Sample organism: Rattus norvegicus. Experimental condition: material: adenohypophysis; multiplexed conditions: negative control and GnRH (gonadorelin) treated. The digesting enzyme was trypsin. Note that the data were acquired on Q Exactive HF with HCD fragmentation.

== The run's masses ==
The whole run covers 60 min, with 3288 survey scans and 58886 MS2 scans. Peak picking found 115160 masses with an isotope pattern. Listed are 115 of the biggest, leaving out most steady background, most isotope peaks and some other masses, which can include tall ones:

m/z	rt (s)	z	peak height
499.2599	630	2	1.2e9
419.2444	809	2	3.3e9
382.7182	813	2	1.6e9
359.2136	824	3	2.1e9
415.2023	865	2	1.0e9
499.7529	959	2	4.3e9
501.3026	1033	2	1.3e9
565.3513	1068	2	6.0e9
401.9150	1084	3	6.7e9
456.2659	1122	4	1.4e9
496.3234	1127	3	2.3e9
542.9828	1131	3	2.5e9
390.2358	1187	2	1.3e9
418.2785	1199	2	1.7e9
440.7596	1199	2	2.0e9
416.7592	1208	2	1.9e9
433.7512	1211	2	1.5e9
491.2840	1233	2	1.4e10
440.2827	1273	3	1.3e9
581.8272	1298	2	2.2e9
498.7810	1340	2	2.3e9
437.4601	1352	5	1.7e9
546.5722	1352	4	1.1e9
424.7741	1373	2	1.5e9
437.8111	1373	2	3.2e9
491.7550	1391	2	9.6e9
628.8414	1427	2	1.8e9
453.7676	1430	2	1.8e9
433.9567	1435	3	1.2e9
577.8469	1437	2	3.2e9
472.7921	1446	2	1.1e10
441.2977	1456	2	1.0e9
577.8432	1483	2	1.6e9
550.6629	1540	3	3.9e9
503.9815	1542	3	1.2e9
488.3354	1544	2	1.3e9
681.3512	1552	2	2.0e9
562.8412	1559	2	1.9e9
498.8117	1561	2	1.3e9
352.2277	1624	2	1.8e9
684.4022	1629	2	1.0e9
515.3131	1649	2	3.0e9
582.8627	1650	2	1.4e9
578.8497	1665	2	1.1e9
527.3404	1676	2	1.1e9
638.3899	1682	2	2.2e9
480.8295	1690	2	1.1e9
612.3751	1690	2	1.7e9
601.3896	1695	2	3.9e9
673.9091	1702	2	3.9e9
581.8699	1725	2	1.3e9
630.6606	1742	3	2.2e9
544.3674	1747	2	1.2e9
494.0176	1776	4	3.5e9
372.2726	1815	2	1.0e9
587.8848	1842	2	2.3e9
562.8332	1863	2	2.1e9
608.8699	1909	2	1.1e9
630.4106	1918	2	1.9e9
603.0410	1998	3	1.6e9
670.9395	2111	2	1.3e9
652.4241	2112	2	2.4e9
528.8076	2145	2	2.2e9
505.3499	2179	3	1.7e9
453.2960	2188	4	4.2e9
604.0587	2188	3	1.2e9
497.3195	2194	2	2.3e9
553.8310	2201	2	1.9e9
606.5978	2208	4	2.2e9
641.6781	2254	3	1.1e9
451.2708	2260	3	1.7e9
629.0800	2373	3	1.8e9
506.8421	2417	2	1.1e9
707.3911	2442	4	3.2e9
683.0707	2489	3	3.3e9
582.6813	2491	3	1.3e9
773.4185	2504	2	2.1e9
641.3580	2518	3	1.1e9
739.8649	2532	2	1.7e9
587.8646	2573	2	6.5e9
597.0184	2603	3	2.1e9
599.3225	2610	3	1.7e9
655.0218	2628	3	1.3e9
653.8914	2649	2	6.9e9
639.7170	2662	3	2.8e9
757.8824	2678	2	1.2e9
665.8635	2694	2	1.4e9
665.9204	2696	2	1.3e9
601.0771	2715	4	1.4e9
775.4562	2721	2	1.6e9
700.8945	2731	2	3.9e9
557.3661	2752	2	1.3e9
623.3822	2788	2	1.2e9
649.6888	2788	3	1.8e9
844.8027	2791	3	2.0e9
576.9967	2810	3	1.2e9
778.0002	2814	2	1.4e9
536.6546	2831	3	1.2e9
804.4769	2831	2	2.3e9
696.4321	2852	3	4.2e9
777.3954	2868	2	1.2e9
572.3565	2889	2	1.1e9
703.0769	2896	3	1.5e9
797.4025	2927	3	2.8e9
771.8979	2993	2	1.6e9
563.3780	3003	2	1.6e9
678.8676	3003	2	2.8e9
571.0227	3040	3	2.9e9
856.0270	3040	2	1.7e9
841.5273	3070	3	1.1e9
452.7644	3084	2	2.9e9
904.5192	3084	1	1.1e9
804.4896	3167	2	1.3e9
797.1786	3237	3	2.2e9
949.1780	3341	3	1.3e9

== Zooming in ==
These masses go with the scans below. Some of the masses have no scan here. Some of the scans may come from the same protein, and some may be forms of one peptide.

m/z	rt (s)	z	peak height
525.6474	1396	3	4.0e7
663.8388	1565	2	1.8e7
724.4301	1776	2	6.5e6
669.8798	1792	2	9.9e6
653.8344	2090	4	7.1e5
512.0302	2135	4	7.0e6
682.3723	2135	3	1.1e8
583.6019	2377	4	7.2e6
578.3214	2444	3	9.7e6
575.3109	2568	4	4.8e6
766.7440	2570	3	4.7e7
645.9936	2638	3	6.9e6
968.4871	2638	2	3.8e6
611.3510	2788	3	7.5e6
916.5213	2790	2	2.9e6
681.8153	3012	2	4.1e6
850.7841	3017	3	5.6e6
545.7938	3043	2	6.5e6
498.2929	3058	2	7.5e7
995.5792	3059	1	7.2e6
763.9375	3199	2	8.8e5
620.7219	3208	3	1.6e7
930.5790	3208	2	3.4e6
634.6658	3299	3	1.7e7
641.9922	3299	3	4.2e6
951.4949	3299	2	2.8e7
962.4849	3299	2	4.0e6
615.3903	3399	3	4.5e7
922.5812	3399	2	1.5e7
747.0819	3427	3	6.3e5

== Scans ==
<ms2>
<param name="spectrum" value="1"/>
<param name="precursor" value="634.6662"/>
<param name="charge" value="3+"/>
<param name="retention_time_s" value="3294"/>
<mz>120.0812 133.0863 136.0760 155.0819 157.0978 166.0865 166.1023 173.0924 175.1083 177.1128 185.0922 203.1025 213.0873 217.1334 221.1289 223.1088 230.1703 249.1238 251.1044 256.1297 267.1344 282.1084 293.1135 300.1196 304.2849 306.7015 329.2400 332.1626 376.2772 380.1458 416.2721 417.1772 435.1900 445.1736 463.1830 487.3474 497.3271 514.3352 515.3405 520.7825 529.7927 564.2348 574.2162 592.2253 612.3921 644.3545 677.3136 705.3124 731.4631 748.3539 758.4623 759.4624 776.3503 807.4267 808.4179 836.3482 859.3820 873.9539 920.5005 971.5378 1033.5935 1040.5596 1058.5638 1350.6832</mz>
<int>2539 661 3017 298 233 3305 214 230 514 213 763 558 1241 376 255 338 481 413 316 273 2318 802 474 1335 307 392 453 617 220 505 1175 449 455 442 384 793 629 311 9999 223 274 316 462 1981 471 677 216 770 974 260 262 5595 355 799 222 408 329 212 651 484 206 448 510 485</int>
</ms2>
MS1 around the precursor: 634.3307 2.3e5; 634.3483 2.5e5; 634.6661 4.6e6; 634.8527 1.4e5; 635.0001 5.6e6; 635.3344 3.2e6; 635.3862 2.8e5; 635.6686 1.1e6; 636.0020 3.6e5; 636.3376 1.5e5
Possible identities: {"(+229.16)-VSVPFPDSYEIATTF": 0.99}
Labelled peaks:
immonium F	120.0812
immonium Y	136.0760
internal-AT-H2O	155.0819
y1+	166.0865
internal-AT	173.0924
internal-TT-CO	175.1083
internal-PD-CO	185.0922
internal-TT	203.1025
internal-PD	213.0873
internal-SY-CO	223.1088
whole tag	230.1703
y2-H2O+	249.1238
internal-SY	251.1044
y2+	267.1344
internal-PDS-H2O	282.1084
internal-YE	293.1135
internal-PDS	300.1196
b1+	329.2400
internal-SYE	380.1458
b2+	416.2721
internal-PDSY	463.1830
a3+	487.3474
b3-H2O+	497.3271
b3+	515.3405
internal-PDSYE	592.2253
b4+	612.3921
internal-PDSYEI	705.3124
a5+	731.4631
b5+	759.4624
b7+	971.5378
b8-H2O+	1040.5596
b10+	1350.6832

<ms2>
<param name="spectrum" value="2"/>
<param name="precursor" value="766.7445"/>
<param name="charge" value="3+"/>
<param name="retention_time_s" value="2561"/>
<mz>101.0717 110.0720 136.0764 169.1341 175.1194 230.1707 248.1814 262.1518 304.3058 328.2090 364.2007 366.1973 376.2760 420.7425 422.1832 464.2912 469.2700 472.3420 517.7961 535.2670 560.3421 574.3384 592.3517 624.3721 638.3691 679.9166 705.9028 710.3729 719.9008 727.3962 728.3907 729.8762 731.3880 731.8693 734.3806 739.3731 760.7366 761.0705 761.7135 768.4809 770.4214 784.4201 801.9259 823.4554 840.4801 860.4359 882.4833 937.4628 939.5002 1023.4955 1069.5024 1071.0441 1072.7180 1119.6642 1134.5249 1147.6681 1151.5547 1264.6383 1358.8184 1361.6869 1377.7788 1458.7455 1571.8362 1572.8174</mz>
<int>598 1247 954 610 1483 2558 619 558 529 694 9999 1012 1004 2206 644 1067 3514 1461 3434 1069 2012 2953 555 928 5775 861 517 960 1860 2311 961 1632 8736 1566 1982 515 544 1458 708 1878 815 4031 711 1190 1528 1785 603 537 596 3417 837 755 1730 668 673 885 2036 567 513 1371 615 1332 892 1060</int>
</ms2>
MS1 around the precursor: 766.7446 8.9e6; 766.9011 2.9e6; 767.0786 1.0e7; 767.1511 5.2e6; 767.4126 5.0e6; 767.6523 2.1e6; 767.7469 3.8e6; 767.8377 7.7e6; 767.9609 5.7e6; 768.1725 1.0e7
Possible identities: {"(+229.16)-ERPDLPPIQYEPVLC(+57.02)SR": 0.95}
Labelled peaks:
immonium Q	101.0717
immonium Y	136.0764
y1+	175.1194
whole tag	230.1707
y2+	262.1518
b4++	364.2007
y6++	366.1973
b5++	420.7425
y3+	422.1832
b6++	469.2700
b7++	517.7961
y4+	535.2670
b8++	574.3384
b9++	638.3691
b4-NH3+	710.3729
b10++	719.9008
b4+	727.3962
y12++	729.8762
y6+	731.3880
precursor-H2O+++	760.7366
precursor-NH3+++	761.0705
b11++	784.4201
b5-NH3+	823.4554
b5+	840.4801
y7+	860.4359
b13++	882.4833
y8+	1023.4955
y9-NH3+	1134.5249
b8+	1147.6681
y9+	1151.5547
y10+	1264.6383
y11+	1361.6869
y12+	1458.7455
y13+	1571.8362

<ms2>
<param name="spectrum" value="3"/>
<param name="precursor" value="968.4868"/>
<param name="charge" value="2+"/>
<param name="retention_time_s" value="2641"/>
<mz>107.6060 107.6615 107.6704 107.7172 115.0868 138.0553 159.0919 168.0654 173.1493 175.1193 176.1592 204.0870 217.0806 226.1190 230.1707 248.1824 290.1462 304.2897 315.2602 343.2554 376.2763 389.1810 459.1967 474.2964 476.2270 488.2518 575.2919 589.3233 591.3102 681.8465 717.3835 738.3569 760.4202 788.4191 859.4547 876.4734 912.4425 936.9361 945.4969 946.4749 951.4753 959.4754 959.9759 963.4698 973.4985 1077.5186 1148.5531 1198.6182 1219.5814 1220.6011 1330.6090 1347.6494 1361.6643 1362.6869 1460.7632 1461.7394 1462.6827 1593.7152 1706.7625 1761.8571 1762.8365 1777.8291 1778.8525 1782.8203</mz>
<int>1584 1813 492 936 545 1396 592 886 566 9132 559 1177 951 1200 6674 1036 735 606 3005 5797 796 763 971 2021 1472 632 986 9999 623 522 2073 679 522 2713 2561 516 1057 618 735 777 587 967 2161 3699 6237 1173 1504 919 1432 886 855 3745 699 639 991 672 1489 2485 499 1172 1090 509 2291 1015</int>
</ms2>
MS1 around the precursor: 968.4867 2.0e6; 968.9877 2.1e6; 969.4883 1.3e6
Possible identities: {"(+229.16)-IMDQAANPQYVWDR": 0.99}
Labelled peaks:
immonium W	159.0919
y1+	175.1193
internal-PQ	226.1190
whole tag	230.1707
y2+	290.1462
a1+	315.2602
b1+	343.2554
internal-PQY	389.1810
y3-NH3+	459.1967
b2+	474.2964
y3+	476.2270
internal-PQYV	488.2518
y4+	575.2919
b3+	589.3233
b4+	717.3835
y5+	738.3569
a5+	760.4202
b5+	788.4191
b6+	859.4547
precursor-H2O++	959.4754
precursor-NH3++	959.9759
y7+	963.4698
b7+	973.4985
y8+	1077.5186
y9+	1148.5531
b9+	1198.6182
y10+	1219.5814
y11-NH3+	1330.6090
y11+	1347.6494
b10+	1361.6643
y12+	1462.6827
y13+	1593.7152
b13+	1761.8571

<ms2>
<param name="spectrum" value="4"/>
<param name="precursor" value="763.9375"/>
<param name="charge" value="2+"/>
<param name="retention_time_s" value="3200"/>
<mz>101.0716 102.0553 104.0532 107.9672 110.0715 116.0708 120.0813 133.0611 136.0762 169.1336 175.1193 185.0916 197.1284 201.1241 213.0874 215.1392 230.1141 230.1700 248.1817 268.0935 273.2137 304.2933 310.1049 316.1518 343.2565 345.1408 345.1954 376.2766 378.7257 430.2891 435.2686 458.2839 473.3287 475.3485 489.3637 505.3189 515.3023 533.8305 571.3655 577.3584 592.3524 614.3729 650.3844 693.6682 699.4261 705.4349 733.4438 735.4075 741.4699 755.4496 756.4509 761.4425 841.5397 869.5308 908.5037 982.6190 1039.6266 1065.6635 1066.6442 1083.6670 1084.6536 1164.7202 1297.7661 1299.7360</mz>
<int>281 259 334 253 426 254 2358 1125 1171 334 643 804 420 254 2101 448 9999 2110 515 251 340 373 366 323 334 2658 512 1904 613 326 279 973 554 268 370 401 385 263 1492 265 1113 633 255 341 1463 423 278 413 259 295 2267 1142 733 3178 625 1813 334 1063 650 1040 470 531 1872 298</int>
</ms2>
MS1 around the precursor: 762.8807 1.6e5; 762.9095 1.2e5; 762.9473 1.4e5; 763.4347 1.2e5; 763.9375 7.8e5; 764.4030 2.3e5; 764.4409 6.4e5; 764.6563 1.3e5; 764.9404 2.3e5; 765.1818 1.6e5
Possible identities: {"(+229.16)-DLIQGLLTVDPN": 0.99}
Labelled peaks:
immonium Q	101.0716
y1+	133.0611
internal-LT-H2O	197.1284
internal-TV	201.1241
y2-NH3+	213.0874
internal-LT	215.1392
y2+	230.1141
whole tag	230.1700
internal-TVD	316.1518
y3+	345.1408
b1+	345.1954
a2+	430.2891
b2+	458.2839
b3+	571.3655
b4+	699.4261
b5+	756.4509
a6+	841.5397
b6+	869.5308
b7+	982.6190
b8-H2O+	1065.6635
b8-NH3+	1066.6442
b8+	1083.6670
b9-H2O+	1164.7202
b10+	1297.7661

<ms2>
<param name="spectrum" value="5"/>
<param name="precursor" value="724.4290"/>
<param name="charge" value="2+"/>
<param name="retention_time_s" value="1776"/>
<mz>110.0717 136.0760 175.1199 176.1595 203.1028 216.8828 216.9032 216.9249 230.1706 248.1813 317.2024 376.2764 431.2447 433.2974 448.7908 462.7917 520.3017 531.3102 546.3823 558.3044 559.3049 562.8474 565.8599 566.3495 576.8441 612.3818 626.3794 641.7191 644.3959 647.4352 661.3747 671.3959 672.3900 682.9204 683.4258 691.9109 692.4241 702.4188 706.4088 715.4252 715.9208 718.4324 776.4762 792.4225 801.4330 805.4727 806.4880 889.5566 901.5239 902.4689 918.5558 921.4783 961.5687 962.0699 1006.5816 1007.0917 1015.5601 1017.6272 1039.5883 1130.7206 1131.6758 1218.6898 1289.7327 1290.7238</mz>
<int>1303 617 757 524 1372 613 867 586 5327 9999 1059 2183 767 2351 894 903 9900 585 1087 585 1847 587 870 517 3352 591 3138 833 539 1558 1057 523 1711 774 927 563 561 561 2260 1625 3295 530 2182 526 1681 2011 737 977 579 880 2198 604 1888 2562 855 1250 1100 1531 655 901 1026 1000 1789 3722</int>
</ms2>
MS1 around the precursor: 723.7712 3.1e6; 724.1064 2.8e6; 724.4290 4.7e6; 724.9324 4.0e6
Possible identities: {"(+229.16)-SNQIETLGK(+229.16)": 0.99}
Labelled peaks:
whole tag	230.1706
b1+	317.2024
y1+	376.2764
b2+	431.2447
y2+	433.2974
a3+	531.3102
y3+	546.3823
b3+	559.3049
a4+	644.3959
y4+	647.4352
b4+	672.3900
precursor-H2O++	715.4252
precursor-NH3++	715.9208
y5+	776.4762
b5+	801.4330
y6+	889.5566
b7+	1015.5601

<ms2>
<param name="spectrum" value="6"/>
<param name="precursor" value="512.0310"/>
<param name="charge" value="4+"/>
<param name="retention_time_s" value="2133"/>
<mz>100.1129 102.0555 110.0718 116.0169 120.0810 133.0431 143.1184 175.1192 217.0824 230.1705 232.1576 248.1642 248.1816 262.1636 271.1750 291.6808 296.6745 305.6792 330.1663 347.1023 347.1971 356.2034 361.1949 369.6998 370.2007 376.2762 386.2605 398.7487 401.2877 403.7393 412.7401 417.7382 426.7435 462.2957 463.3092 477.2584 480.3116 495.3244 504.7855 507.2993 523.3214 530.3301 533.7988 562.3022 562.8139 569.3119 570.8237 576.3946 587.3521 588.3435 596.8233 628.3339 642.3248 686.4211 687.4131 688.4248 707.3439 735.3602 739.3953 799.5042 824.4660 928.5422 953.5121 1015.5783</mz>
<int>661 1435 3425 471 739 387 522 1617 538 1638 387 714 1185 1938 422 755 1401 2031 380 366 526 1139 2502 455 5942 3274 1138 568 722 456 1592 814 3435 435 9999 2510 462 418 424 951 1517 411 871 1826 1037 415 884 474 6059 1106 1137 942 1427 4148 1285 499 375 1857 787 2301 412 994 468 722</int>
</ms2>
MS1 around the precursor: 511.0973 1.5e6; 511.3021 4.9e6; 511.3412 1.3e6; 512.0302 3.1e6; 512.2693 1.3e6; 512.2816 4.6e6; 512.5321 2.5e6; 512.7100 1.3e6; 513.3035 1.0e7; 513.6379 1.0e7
Possible identities: {"(+229.16)-MVQVHELGC(+57.02)EGISK(+229.16)": 0.99}
Labelled peaks:
immonium E	102.0555
immonium H	110.0718
immonium C(cam)	133.0431
whole tag	230.1705
y2++	232.1576
internal-GC(+57.02)E	347.1023
y1+	376.2762
b5++	412.7401
y2+	463.3092
b6++	477.2584
b7++	533.7988
y3+	576.3946
b3+	588.3435
b9++	642.3248
b4+	687.4131
b11++	735.3602
b5+	824.4660
b6+	953.5121

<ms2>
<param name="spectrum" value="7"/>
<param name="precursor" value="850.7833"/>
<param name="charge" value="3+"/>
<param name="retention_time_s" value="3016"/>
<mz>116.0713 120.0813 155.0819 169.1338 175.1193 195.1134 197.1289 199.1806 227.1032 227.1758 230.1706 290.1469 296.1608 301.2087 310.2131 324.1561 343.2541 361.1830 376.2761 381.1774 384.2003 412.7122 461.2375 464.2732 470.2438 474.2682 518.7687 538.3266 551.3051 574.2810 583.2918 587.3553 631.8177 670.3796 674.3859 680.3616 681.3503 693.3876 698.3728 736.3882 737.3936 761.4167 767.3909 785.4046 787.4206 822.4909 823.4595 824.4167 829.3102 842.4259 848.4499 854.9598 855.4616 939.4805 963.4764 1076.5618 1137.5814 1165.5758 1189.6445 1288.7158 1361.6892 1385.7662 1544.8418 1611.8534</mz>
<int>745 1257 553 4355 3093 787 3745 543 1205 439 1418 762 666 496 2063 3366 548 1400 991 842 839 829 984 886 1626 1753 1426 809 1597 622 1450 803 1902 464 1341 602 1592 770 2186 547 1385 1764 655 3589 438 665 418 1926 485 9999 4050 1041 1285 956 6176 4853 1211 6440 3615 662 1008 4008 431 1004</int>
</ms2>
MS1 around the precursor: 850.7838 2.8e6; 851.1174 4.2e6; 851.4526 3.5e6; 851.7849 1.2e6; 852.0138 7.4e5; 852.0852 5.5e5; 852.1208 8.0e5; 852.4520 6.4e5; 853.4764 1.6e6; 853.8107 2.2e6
Possible identities: {"(+229.16)-AYSFSGPPEPVLLDSSSILADR": 0.99}
Labelled peaks:
immonium F	120.0813
internal-GP	155.0819
internal-PV-CO	169.1338
y1+	175.1193
internal-PP	195.1134
internal-PV	197.1289
internal-LL-CO	199.1806
internal-PE	227.1032
internal-LL	227.1758
whole tag	230.1706
y2+	290.1469
b1+	301.2087
internal-PVL	310.2131
internal-PPE	324.1561
y3+	361.1830
internal-GPPE	381.1774
b2+	464.2732
y4+	474.2682
internal-PVLLD	538.3266
b3+	551.3051
y5+	587.3553
a4+	670.3796
y6+	674.3859
b4-H2O+	680.3616
y13++	693.3876
b4+	698.3728
y7+	761.4167
b5-H2O+	767.3909
b5+	785.4046
b6-H2O+	824.4167
b6+	842.4259
y8+	848.4499
y16++	854.9598
y16++ iso1	855.4616
b7+	939.4805
y9+	963.4764
y10+	1076.5618
a9+	1137.5814
b9+	1165.5758
y11+	1189.6445
y12+	1288.7158
b11+	1361.6892
y13+	1385.7662
y15+	1611.8534

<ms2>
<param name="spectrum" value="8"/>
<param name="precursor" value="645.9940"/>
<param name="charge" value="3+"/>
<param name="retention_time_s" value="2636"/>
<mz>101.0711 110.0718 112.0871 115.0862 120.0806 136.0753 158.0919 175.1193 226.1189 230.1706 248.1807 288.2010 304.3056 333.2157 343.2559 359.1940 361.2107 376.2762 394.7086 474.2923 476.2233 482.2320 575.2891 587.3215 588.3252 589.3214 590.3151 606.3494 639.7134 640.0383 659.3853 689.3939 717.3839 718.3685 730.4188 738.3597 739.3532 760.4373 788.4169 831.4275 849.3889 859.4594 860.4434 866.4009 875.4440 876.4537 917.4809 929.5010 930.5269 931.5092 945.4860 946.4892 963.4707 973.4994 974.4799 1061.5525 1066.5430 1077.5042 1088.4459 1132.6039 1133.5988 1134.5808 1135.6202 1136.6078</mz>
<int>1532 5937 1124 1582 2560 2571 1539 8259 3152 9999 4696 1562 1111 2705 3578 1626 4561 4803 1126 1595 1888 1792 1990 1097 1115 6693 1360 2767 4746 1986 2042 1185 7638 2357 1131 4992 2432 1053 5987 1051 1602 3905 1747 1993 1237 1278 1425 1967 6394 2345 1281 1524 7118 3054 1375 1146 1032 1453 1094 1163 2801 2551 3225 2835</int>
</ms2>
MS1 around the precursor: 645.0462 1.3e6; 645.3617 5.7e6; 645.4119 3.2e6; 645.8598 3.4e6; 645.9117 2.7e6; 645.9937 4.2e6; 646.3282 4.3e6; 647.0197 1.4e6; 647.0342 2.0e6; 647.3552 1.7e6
The same neutral mass as scan 3, in a different charge state and at about the same time. Recurring here: scan 3's b6+, b7+, y1+, y3+, y4+, y5+, y7+ and y8+.
Possible identities: {"(+229.16)-IMDQAANPQYVWDR": 0.99}
Labelled peaks:
immonium Q	101.0711
immonium R-NH3	112.0871
immonium Y	136.0753
y1-NH3+	158.0919
y1+	175.1193
whole tag	230.1706
b1+	343.2559
b2+	474.2923
y3+	476.2233
y7++	482.2320
y4+	575.2891
b3+	589.3214
b4+	717.3839
y5+	738.3597
b5+	788.4169
y6-NH3+	849.3889
b6+	859.4594
y6+	866.4009
y7+	963.4707
b7+	973.4994
y8+	1077.5042

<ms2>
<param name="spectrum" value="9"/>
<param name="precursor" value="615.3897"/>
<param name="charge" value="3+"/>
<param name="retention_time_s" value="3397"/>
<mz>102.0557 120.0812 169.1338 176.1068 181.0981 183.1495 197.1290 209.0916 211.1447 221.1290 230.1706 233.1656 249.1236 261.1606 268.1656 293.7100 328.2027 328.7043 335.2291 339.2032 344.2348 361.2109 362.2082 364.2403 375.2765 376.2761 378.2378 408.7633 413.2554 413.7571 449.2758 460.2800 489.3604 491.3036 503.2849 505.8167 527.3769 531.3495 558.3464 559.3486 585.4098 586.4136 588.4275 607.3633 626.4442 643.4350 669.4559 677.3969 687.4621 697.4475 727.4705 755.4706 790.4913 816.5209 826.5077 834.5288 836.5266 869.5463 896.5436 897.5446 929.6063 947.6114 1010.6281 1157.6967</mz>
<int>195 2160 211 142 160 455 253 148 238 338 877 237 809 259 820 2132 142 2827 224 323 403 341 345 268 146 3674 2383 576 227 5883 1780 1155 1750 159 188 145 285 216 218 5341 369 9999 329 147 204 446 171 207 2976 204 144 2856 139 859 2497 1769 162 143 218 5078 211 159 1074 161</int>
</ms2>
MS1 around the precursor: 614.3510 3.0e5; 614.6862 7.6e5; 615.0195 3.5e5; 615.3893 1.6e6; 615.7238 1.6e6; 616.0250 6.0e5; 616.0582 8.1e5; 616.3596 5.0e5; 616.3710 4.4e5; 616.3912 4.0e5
Possible identities: {"(+229.16)-MVVPVAALFTPLK(+229.16)": 0.99}
Labelled peaks:
immonium F	120.0812
internal-VP-CO	169.1338
internal-PL-CO	183.1495
internal-VP	197.1290
internal-PL	211.1447
internal-FT-CO	221.1290
whole tag	230.1706
internal-LF-CO	233.1656
internal-FT	249.1236
internal-LF	261.1606
internal-PVA	268.1656
y3++	293.7100
y4-H2O++	335.2291
internal-PVAA	339.2032
y4++	344.2348
b1+	361.2109
internal-LFT	362.2082
y1+	376.2761
y5-H2O++	408.7633
b2+	460.2800
y2+	489.3604
a3+	531.3495
b3+	559.3486
y3+	586.4136
y4-H2O+	669.4559
y4+	687.4621
a5+	727.4705
b5+	755.4706
y5-H2O+	816.5209
b6+	826.5077
y5+	834.5288
a7+	869.5463
b7+	897.5446
y6-H2O+	929.6063
y6+	947.6114
b8+	1010.6281
b9+	1157.6967

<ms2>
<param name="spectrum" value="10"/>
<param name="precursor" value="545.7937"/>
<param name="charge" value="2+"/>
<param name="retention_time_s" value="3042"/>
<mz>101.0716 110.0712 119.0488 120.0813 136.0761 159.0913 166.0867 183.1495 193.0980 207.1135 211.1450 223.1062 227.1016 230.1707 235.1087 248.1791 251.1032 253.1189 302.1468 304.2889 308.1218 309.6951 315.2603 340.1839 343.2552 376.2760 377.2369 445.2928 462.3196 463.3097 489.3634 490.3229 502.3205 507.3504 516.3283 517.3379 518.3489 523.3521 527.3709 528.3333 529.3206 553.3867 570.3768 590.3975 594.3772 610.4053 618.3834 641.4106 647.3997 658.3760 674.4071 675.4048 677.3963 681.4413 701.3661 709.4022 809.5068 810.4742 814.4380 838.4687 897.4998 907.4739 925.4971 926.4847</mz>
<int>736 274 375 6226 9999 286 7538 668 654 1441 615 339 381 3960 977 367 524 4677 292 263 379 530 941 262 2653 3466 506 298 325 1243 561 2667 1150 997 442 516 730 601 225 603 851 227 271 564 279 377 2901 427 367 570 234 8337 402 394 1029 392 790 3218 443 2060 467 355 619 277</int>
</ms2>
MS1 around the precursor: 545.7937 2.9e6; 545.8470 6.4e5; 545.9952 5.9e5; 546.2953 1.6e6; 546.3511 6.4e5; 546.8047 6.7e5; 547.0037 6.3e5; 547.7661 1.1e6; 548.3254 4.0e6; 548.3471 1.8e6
Possible identities: {"(+229.16)-LFQGYSF": 0.85, "(+229.16)-IFQGYSF": 0.10}
I/L variants: identical fragment masses.
Labelled peaks under the best match:
immonium Q	101.0716
immonium F	120.0813
immonium Y	136.0761
y1+	166.0867
internal-YS-CO	223.1062
whole tag	230.1707
y2-H2O+	235.1087
internal-YS	251.1032
y2+	253.1189
a1+	315.2603
b1+	343.2552
b2+	490.3229
b3+	618.3834
b4-NH3+	658.3760
b4+	675.4048
a5+	810.4742
b5+	838.4687
a6+	897.4998
b6+	925.4971

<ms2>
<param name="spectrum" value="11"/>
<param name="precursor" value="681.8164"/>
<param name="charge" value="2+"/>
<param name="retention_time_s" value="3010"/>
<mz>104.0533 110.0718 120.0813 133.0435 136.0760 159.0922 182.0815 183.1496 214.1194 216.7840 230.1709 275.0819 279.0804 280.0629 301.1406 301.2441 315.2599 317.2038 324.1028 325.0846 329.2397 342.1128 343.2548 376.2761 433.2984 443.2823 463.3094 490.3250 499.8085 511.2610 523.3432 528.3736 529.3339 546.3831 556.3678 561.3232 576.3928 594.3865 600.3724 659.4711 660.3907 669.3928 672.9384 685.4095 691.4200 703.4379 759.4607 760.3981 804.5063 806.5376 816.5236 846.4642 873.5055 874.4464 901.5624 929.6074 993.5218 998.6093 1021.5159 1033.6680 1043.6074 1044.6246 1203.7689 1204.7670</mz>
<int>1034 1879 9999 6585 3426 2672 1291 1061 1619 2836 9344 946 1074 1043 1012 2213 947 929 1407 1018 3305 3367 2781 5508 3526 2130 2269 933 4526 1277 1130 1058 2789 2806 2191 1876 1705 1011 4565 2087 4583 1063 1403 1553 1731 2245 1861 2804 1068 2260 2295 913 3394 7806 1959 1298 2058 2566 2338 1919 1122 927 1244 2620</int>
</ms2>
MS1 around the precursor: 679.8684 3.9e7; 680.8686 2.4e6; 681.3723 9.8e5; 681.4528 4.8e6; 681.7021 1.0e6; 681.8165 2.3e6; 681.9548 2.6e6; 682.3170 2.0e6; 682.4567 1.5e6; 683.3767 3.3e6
Possible identities: {"(+229.16)-LWAC(+57.02)NFC(+57.02)Y": 0.99}
Labelled peaks:
immonium F	120.0813
immonium C(cam)	133.0435
immonium Y	136.0760
immonium W	159.0922
y1+	182.0815
whole tag	230.1709
a1+	315.2599
y2-H2O+	324.1028
y2+	342.1128
b1+	343.2548
b2+	529.3339
b3+	600.3724
b4+	760.3981
b5+	874.4464
a6+	993.5218
b6+	1021.5159

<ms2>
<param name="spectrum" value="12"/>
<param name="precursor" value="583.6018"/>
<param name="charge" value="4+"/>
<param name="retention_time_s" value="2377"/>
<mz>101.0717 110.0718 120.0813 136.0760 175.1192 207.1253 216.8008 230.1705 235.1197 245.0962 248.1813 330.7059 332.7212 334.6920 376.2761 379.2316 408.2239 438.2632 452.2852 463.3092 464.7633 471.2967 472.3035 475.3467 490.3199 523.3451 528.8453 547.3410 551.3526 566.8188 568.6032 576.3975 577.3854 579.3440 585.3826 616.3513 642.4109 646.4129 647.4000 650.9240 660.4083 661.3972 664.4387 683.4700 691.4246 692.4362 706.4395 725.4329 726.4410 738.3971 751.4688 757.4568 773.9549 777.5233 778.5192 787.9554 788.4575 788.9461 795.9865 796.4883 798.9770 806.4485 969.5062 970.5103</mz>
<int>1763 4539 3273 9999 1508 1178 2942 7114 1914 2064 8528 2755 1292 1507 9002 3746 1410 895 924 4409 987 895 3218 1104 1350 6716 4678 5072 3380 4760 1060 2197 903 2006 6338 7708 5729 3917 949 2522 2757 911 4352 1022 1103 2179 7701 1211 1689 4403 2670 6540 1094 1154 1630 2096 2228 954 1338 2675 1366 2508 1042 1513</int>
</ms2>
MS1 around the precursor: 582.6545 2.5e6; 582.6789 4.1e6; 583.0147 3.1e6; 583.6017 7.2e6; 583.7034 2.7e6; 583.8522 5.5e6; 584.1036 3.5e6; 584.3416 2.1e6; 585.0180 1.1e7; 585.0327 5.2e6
Possible identities: {"(+229.16)-K(+229.16)QVEILNQYPHFK(+229.16)": 0.99}
Labelled peaks:
immonium Q	101.0717
immonium H	110.0718
immonium F	120.0813
immonium Y	136.0760
internal-PH-CO	207.1253
whole tag	230.1705
internal-PH	235.1197
y3++	330.7059
y1+	376.2761
y4++	379.2316
b4++	472.3035
y2+	523.3451
b5++	528.8453
precursor-NH3++++	579.3440
b6++	585.3826
b7++	642.4109
y3+	660.4083
b8++	706.4395
y4+	757.4568
Looks chimeric with: (+229.16)-HALIIYDDLSK(+229.16), 3+, precursor 582.68. Ions: y2+ 463.3092, b3+ 551.3526, b4+ 664.4387, y4+ 691.4246, b5+ 777.5233, y5+ 806.4485, y6+ 969.5062

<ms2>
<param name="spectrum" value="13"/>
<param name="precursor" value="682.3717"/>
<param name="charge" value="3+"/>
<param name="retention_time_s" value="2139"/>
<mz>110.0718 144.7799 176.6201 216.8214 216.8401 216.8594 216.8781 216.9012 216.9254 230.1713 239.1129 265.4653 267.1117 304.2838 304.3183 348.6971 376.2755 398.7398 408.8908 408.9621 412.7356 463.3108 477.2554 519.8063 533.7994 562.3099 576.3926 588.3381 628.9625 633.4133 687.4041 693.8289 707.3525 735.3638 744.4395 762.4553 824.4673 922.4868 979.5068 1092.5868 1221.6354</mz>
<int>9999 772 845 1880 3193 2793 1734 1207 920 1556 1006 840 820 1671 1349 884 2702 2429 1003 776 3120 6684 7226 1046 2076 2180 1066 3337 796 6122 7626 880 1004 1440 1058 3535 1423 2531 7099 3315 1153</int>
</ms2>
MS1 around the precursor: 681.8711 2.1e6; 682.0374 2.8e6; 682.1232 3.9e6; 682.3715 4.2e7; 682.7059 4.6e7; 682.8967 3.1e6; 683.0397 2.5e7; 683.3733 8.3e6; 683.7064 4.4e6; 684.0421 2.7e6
The same neutral mass as scan 6, in a different charge state and at about the same time. Shared peaks include scan 6's b5+, b5++, b6++, b7++, b11++, y1+, y2+ and y3+.
Possible identities: {"(+229.16)-MVQVHELGC(+57.02)EGISK(+229.16)": 0.99}
Labelled peaks:
immonium H	110.0718
whole tag	230.1713
y1+	376.2755
b5++	412.7356
y2+	463.3108
b6++	477.2554
b7++	533.7994
b8++	562.3099
y3+	576.3926
b3+	588.3381
y4+	633.4133
b4+	687.4041
b11++	735.3638
y5-H2O+	744.4395
y5+	762.4553
b5+	824.4673
y6+	922.4868
y7+	979.5068
y8+	1092.5868
y9+	1221.6354

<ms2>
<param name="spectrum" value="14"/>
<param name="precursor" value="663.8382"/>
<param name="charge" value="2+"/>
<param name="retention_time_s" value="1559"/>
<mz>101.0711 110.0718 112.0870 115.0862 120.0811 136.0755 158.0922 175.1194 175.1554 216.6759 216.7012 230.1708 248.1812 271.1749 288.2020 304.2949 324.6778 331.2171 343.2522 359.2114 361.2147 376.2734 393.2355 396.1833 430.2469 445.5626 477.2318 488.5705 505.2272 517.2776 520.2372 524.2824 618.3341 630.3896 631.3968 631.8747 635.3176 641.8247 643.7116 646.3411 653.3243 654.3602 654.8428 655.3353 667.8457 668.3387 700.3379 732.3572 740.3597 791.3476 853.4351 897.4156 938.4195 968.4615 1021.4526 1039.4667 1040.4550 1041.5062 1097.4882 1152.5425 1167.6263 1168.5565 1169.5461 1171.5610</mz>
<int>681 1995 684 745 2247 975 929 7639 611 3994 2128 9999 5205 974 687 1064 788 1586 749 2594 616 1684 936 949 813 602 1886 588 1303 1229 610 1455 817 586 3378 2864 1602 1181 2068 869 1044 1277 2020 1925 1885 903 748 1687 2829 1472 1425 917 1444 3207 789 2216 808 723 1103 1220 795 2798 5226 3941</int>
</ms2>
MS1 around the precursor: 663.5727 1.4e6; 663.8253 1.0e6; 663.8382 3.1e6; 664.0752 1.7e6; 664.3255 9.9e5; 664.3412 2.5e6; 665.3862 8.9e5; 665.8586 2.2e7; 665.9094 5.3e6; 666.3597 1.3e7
Possible identities: {"(+229.16)-EASNC(+57.02)FTIR": 0.99}
Labelled peaks:
immonium R-NH3	112.0870
immonium F	120.0811
y1-NH3+	158.0922
y1+	175.1194
whole tag	230.1708
y2-NH3+	271.1749
y2+	288.2020
a1+	331.2171
b1+	359.2114
b2+	430.2469
b3+	517.2776
precursor-H2O++	654.8428
precursor-NH3++	655.3353
b5+	791.3476
y7+	897.4156
b6+	938.4195
y8+	968.4615
b7-H2O+	1021.4526
b7+	1039.4667
b8+	1152.5425

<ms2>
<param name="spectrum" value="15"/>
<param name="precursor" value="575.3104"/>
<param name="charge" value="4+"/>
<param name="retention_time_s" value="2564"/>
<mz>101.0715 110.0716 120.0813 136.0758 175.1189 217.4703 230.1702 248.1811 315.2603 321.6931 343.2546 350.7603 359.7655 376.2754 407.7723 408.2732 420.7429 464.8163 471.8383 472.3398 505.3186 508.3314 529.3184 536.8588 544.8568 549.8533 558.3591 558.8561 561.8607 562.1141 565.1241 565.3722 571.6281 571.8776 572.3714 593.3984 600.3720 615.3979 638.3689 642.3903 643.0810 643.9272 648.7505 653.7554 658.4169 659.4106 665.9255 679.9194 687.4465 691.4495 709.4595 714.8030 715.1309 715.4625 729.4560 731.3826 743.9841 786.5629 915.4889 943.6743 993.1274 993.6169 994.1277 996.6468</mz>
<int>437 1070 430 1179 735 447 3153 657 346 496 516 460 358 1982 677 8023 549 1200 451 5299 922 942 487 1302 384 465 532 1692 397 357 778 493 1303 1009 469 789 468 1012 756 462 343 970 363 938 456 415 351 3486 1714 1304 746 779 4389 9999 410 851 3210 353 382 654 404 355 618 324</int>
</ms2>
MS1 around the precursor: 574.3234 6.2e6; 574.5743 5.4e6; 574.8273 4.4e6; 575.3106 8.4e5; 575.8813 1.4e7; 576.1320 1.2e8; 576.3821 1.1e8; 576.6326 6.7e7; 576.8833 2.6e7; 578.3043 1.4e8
Same neutral mass as scan 2, at another charge and at about the same time. The peaks in common include that scan's b5++, b9++, y1+ and y6+.
Possible identities: {"(+229.16)-ERPDLPPIQYEPVLC(+57.02)SR": 0.60, "anything else": 0.40}
Labelled peaks:
immonium Q	101.0715
immonium Y	136.0758
y1+	175.1189
whole tag	230.1702
b5++	420.7429
b9++	638.3689
y6+	731.3826

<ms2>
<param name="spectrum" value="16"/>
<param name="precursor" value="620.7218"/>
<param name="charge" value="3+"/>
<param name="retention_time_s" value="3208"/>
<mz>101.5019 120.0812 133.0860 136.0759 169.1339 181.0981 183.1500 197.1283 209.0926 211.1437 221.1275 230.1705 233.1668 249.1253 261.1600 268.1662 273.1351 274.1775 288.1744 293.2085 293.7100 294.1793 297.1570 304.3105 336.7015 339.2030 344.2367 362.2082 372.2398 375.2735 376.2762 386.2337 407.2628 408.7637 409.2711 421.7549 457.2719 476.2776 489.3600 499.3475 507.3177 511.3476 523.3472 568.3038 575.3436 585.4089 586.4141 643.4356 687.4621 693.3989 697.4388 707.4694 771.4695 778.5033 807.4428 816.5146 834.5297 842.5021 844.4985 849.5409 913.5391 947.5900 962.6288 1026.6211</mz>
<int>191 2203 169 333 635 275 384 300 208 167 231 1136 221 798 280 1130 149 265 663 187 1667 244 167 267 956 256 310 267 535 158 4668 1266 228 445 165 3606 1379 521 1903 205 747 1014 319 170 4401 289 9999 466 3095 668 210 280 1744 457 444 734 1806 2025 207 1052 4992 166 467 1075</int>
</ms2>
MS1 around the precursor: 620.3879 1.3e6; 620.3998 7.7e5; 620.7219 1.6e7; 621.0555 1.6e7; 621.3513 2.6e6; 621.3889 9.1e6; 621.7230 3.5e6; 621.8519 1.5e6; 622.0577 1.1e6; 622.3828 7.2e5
Against scan 9, this peptide measures about 16.00 Da heavier. Recurring here: that scan's y1+, y2+, y3+, y3++, y4+, y4++ and y5+. Shifted by that mass: that scan's b2+ to 476.2776, b3+ to 575.3436, b5+ to 771.4695, b6+ to 842.5021, b7+ to 913.5391.
Possible identities: {"(+229.16)-M(+15.99)VVPVAALFTPLK(+229.16)": 0.99}
Labelled peaks:
immonium F	120.0812
internal-VP-CO	169.1339
internal-PL-CO	183.1500
internal-VP	197.1283
internal-PL	211.1437
internal-FT-CO	221.1275
whole tag	230.1705
internal-LF-CO	233.1668
internal-FT	249.1253
internal-LF	261.1600
internal-PVA	268.1662
y3++	293.7100
internal-PVAA	339.2030
y4++	344.2367
internal-LFT	362.2082
y1+	376.2762
y5-H2O++	408.7637
b2+	476.2776
y2+	489.3600
b3-CH4SO+	511.3476
b3+	575.3436
y3+	586.4141
y4+	687.4621
b5-CH4SO+	707.4694
b5+	771.4695
b6-CH4SO+	778.5033
y5-H2O+	816.5146
y5+	834.5297
b6+	842.5021
b7-CH4SO+	849.5409
b7+	913.5391
b8-CH4SO+	962.6288
b8+	1026.6211

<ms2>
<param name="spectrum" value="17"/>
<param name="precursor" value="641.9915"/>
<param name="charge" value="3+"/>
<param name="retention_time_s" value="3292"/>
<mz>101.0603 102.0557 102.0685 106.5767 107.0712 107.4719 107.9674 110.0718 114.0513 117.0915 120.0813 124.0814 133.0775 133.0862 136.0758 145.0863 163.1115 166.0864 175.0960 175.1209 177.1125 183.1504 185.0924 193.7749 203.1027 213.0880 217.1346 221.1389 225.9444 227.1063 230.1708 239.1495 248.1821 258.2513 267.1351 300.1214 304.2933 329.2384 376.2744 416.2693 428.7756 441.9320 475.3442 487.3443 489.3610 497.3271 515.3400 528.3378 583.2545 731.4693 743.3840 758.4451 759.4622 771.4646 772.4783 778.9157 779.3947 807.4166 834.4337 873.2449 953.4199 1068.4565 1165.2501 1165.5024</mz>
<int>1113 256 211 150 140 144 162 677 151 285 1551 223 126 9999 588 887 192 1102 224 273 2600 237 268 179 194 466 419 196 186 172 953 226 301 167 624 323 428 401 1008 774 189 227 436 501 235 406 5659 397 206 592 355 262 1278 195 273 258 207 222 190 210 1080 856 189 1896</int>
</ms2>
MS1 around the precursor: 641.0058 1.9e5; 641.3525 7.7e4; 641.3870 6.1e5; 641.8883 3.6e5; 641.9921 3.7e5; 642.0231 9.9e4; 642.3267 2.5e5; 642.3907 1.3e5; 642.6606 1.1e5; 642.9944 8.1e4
Compared with scan 1, this peptide measures about 21.98 Da heavier. Recurring here: that scan's b1+, b2+, b3+, b5+, y1+ and y2+.
Possible identities: {"(+229.16)-VSVPFPDSYEIATTF, carrying a sodium ion in place of a proton (+21.982 Da) at an undetermined site": 0.90}
Labelled peaks:
immonium F	120.0813
immonium Y	136.0758
y1+	166.0864
whole tag	230.1708
y2+	267.1351
internal-PDS	300.1214
b1+	329.2384
b2+	416.2693
a3+	487.3443
b3-H2O+	497.3271
b3+	515.3400
a5+	731.4693
b5+	759.4622
y8+	953.4199
y9+	1068.4565
y10+	1165.5024

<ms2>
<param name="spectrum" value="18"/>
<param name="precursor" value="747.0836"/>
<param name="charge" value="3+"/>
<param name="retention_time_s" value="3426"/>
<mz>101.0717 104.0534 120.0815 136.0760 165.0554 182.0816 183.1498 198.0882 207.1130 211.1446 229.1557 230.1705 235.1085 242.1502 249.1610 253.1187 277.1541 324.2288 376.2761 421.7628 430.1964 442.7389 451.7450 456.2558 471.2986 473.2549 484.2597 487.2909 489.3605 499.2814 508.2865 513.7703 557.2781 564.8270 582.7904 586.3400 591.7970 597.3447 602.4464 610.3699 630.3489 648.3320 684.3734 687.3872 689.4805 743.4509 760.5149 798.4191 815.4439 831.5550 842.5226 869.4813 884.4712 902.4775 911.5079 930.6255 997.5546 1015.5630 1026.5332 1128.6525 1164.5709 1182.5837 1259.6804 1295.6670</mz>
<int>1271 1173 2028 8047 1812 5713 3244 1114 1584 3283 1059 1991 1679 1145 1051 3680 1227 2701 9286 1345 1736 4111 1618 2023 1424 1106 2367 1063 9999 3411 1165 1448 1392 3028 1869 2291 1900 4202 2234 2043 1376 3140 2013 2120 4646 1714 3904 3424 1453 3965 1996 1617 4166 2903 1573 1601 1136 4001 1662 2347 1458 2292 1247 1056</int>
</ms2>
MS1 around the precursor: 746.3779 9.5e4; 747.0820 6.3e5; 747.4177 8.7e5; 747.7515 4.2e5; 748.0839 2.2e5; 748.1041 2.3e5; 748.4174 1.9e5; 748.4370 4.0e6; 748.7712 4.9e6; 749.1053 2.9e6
Possible identities: {"(+229.16)-QDLTQSLIMIQPILYAY": 0.99}
Labelled peaks:
immonium Q	101.0717
immonium M	104.0534
immonium Y	136.0760
y1+	182.0816
whole tag	230.1705
y2-H2O+	235.1085
y2+	253.1187
internal-PIL	324.2288
internal-LIMI	471.2986
b2+	473.2549
internal-PILY	487.2909
b3+	586.3400
b4+	687.3872
b5-NH3+	798.4191
b5+	815.4439
b6-H2O+	884.4712
b6+	902.4775
b7-H2O+	997.5546
b7+	1015.5630
b8+	1128.6525
b9+	1259.6804

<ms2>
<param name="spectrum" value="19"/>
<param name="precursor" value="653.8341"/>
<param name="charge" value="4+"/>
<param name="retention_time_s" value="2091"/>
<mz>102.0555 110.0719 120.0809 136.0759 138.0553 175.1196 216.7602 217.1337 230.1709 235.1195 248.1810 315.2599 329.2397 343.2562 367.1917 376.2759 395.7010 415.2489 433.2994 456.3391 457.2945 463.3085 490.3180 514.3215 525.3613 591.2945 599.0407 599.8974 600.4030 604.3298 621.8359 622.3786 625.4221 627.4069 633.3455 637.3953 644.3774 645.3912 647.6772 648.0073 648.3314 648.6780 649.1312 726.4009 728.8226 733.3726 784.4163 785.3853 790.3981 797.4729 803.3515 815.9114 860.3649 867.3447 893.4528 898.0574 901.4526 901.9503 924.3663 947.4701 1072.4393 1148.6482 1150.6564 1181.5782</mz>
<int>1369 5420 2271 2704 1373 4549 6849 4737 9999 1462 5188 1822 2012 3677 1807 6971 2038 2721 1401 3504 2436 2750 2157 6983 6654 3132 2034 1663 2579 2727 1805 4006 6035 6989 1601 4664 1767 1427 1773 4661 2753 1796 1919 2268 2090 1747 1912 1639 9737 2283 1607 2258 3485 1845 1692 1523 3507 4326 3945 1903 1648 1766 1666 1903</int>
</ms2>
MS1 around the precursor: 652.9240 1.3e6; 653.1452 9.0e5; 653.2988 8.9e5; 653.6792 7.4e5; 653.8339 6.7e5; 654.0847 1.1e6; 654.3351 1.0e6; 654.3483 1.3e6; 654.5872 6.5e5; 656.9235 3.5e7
Possible identities: {"(+229.16)-NAVIVDTTIC(+57.02)DPHYNLAHSSR": 0.90}
Labelled peaks:
immonium H	110.0719
immonium Y	136.0759
y1+	175.1196
whole tag	230.1709
b2+	415.2489
b3+	514.3215
y10++	591.2945
b4+	627.4069
y12++	728.8226
y19+++	733.3726
y7+	784.4163
y8+	947.4701
y10+	1181.5782

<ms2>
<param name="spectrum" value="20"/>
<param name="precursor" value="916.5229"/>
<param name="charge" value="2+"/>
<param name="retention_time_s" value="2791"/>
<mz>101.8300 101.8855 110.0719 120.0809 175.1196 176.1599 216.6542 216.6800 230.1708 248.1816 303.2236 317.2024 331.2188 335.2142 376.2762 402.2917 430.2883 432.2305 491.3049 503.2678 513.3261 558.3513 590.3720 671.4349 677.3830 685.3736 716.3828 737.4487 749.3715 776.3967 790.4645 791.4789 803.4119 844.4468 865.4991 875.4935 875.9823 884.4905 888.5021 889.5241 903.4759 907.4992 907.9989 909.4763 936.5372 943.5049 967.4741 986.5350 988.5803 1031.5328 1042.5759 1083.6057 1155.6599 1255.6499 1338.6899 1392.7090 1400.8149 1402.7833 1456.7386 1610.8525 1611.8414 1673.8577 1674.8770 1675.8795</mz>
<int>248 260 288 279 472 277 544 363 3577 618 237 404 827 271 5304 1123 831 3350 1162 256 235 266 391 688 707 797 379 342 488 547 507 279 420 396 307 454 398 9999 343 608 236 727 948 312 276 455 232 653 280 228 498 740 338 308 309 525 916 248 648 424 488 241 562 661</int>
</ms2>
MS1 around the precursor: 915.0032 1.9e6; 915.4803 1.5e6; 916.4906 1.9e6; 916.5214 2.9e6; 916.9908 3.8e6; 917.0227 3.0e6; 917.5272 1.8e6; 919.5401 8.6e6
Possible identities: {"(+229.16)-SN(+0.98)AVNQVVLWDK(+229.16)": 0.99}
Labelled peaks:
whole tag	230.1708
b1+	317.2024
y1+	376.2762
b2+	432.2305
y2+	491.3049
b3+	503.2678
y3+	677.3830
b5+	716.3828
y4+	790.4645
b6+	844.4468
precursor-NH3++	907.9989
b7+	943.5049
b8+	1042.5759
b9+	1155.6599
y10+	1400.8149

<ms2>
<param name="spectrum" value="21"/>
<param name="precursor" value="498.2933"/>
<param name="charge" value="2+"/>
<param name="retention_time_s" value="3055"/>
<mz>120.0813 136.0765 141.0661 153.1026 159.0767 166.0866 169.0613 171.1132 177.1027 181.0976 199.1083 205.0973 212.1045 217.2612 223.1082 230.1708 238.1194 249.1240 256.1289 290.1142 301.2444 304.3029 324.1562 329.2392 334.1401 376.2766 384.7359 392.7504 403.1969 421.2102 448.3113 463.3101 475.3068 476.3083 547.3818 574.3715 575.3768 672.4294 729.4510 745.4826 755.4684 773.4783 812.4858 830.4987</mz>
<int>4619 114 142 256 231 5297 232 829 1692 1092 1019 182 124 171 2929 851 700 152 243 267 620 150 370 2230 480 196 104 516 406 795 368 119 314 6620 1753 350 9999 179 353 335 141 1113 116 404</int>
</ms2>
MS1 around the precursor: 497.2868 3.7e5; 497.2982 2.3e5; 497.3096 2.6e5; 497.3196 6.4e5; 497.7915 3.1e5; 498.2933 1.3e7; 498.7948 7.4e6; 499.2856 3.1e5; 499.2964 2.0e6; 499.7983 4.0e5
Possible identities: {"(+229.16)-VFVPTGF": 0.99}
Labelled peaks:
immonium F	120.0813
internal-TG-H2O	141.0661
internal-TG	159.0767
y1+	166.0866
internal-PT-CO	171.1132
internal-PT-H2O	181.0976
internal-PT	199.1083
y2-H2O+	205.0973
y2+	223.1082
whole tag	230.1708
internal-PTG-H2O	238.1194
internal-PTG	256.1289
a1+	301.2444
y3+	324.1562
b1+	329.2392
y4-H2O+	403.1969
y4+	421.2102
a2+	448.3113
b2+	476.3083
a3+	547.3818
b3+	575.3768
b4+	672.4294
a5+	745.4826
b5-H2O+	755.4684
b5+	773.4783
b6-H2O+	812.4858
b6+	830.4987

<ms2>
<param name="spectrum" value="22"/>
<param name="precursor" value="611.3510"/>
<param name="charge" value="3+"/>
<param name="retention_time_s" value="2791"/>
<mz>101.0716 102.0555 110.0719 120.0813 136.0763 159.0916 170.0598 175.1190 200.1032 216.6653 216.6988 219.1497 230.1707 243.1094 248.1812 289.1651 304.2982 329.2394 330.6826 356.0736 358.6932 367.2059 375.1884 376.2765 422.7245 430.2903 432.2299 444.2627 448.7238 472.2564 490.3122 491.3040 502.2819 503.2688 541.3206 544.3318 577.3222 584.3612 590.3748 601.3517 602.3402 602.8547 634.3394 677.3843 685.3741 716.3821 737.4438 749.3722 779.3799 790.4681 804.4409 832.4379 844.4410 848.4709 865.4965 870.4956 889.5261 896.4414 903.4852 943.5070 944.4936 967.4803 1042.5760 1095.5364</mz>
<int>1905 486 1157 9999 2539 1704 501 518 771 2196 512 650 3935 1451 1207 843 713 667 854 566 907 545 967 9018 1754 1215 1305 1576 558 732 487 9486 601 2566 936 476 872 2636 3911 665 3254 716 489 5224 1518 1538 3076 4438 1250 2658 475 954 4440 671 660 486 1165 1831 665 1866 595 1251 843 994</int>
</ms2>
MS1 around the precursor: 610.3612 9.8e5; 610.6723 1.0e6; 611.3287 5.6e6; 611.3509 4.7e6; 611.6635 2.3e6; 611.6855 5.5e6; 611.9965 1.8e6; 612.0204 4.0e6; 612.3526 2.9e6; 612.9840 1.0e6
The same neutral mass as scan 20, in a different charge state and at about the same time. Shared peaks include scan 20's b5+, b6+, b7+, b8+, y1+, y2+, y3+ and y4+.
Possible identities: {"(+229.16)-SN(+0.98)AVNQVVLWDK(+229.16)": 0.98}
Labelled peaks:
immonium Q	101.0716
immonium W	159.0916
whole tag	230.1707
y3-NH3++	330.6826
y1+	376.2765
b2+	432.2299
y2+	491.3040
b3+	503.2688
b4+	602.3402
y3+	677.3843
b5+	716.3821
y4+	790.4681
b6+	844.4410
b7+	943.5070
b8+	1042.5760

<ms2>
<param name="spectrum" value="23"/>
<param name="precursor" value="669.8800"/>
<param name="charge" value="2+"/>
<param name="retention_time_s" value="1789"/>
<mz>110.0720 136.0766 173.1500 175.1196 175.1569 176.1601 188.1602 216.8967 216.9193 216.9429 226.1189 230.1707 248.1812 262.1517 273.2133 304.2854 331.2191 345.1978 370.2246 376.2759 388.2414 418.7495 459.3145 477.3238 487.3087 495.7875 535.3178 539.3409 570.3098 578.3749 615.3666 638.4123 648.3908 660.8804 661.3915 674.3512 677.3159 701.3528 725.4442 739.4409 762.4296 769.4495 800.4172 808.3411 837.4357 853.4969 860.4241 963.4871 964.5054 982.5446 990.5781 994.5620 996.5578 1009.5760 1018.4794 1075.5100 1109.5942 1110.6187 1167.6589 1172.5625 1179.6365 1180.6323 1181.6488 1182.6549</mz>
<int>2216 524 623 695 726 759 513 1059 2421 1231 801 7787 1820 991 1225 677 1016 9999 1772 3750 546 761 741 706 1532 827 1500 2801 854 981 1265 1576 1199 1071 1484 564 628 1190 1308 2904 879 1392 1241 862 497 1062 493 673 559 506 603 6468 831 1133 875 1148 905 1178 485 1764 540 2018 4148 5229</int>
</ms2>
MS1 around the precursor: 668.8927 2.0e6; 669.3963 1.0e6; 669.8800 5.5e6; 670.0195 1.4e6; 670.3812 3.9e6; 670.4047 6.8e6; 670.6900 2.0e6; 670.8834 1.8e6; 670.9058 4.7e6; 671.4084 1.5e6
Possible identities: {"(+229.16)-DPQMVYK(+229.16)": 0.99}
Labelled peaks:
immonium Y	136.0766
whole tag	230.1707
b1+	345.1978
y1+	376.2759
y2+	539.3409
b3+	570.3098
y3+	638.4123
precursor-H2O++	660.8804
b4+	701.3528
y4+	769.4495
b5+	800.4172
b6+	963.4871
y6+	994.5620

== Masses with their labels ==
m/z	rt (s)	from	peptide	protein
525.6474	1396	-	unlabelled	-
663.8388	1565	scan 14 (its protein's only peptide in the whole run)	(+229.16)-EASNC(+57.02)FTIR	Itm2b (rests on one peptide)
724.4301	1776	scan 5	(+229.16)-SNQIETLGK(+229.16)	Gtf3c1
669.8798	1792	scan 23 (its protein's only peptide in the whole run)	(+229.16)-DPQMVYK(+229.16)	Tamm41 (rests on one peptide)
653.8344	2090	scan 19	(+229.16)-NAVIVDTTIC(+57.02)DPHYNLAHSSR	Gtf3c1
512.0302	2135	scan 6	(+229.16)-MVQVHELGC(+57.02)EGISK(+229.16)	Sec23a
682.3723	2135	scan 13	(+229.16)-MVQVHELGC(+57.02)EGISK(+229.16)	Sec23a
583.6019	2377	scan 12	(+229.16)-K(+229.16)QVEILNQYPHFK(+229.16)	Ephx1
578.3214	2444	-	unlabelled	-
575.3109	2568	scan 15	(+229.16)-ERPDLPPIQYEPVLC(+57.02)SR (uncertain)	Sec23a, if the peptide is right
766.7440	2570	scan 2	(+229.16)-ERPDLPPIQYEPVLC(+57.02)SR	Sec23a
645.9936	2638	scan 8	(+229.16)-IMDQAANPQYVWDR	Clasp1
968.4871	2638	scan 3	(+229.16)-IMDQAANPQYVWDR	Clasp1
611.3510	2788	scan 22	(+229.16)-SN(+0.98)AVNQVVLWDK(+229.16)	Spcs3
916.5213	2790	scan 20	(+229.16)-SN(+0.98)AVNQVVLWDK(+229.16)	Spcs3
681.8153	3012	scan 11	(+229.16)-LWAC(+57.02)NFC(+57.02)Y	Sec23a
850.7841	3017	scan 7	(+229.16)-AYSFSGPPEPVLLDSSSILADR	Sec23a
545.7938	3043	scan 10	(+229.16)-LFQGYSF	Rps6ka5
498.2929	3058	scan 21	(+229.16)-VFVPTGF	Ephx1
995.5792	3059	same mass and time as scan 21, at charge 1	(+229.16)-VFVPTGF	Ephx1
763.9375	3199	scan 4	(+229.16)-DLIQGLLTVDPN	Rps6ka5
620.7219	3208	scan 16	(+229.16)-M(+15.99)VVPVAALFTPLK(+229.16)	Sec23a
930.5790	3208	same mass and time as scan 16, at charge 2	(+229.16)-M(+15.99)VVPVAALFTPLK(+229.16)	Sec23a
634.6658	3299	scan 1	(+229.16)-VSVPFPDSYEIATTF	Spcs3
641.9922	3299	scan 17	(+229.16)-VSVPFPDSYEIATTF, carrying a sodium ion in place of a proton (+21.982 Da) at an undetermined site	Spcs3
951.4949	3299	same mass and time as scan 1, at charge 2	(+229.16)-VSVPFPDSYEIATTF	Spcs3
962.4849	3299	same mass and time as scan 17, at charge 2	(+229.16)-VSVPFPDSYEIATTF with a sodium ion in place of a proton (+21.982 Da) (unlocalised)	Spcs3
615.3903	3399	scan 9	(+229.16)-MVVPVAALFTPLK(+229.16)	Sec23a
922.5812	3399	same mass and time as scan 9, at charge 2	(+229.16)-MVVPVAALFTPLK(+229.16)	Sec23a
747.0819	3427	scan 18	(+229.16)-QDLTQSLIMIQPILYAY	Sec23a

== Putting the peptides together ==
- Scans 1, 17, 20 and 22: 2 peptides of Signal peptidase complex subunit 3 (Spcs3, Q568Z4). These scans cover residues 97-108 and 166-180 of its 180 residues.
- Scans 2, 6, 7, 9, 11, 13, 16 and 18: 6 peptides of Protein transport protein SEC23 (Sec23a, F7F6X6). These scans cover residues 34-63, 82-89, 172-185 and 610-646 of its 765 residues. Scan 15 may belong here too.
- Scans 4 and 10: 2 peptides of Ribosomal protein S6 kinase (Rps6ka5, D3ZY17). These scans cover residues 399-405 and 690-701 of its 827 residues.
- Scans 5 and 19: 2 peptides of General transcription factor 3C polypeptide 1 (Gtf3c1, Q63505). These scans cover residues 270-278 and 994-1014 of its 2148 residues.
- Scans 12 and 21: 2 peptides of Epoxide hydrolase 1 (Ephx1, P07687). These scans cover residues 105-117 and 392-398 of its 455 residues.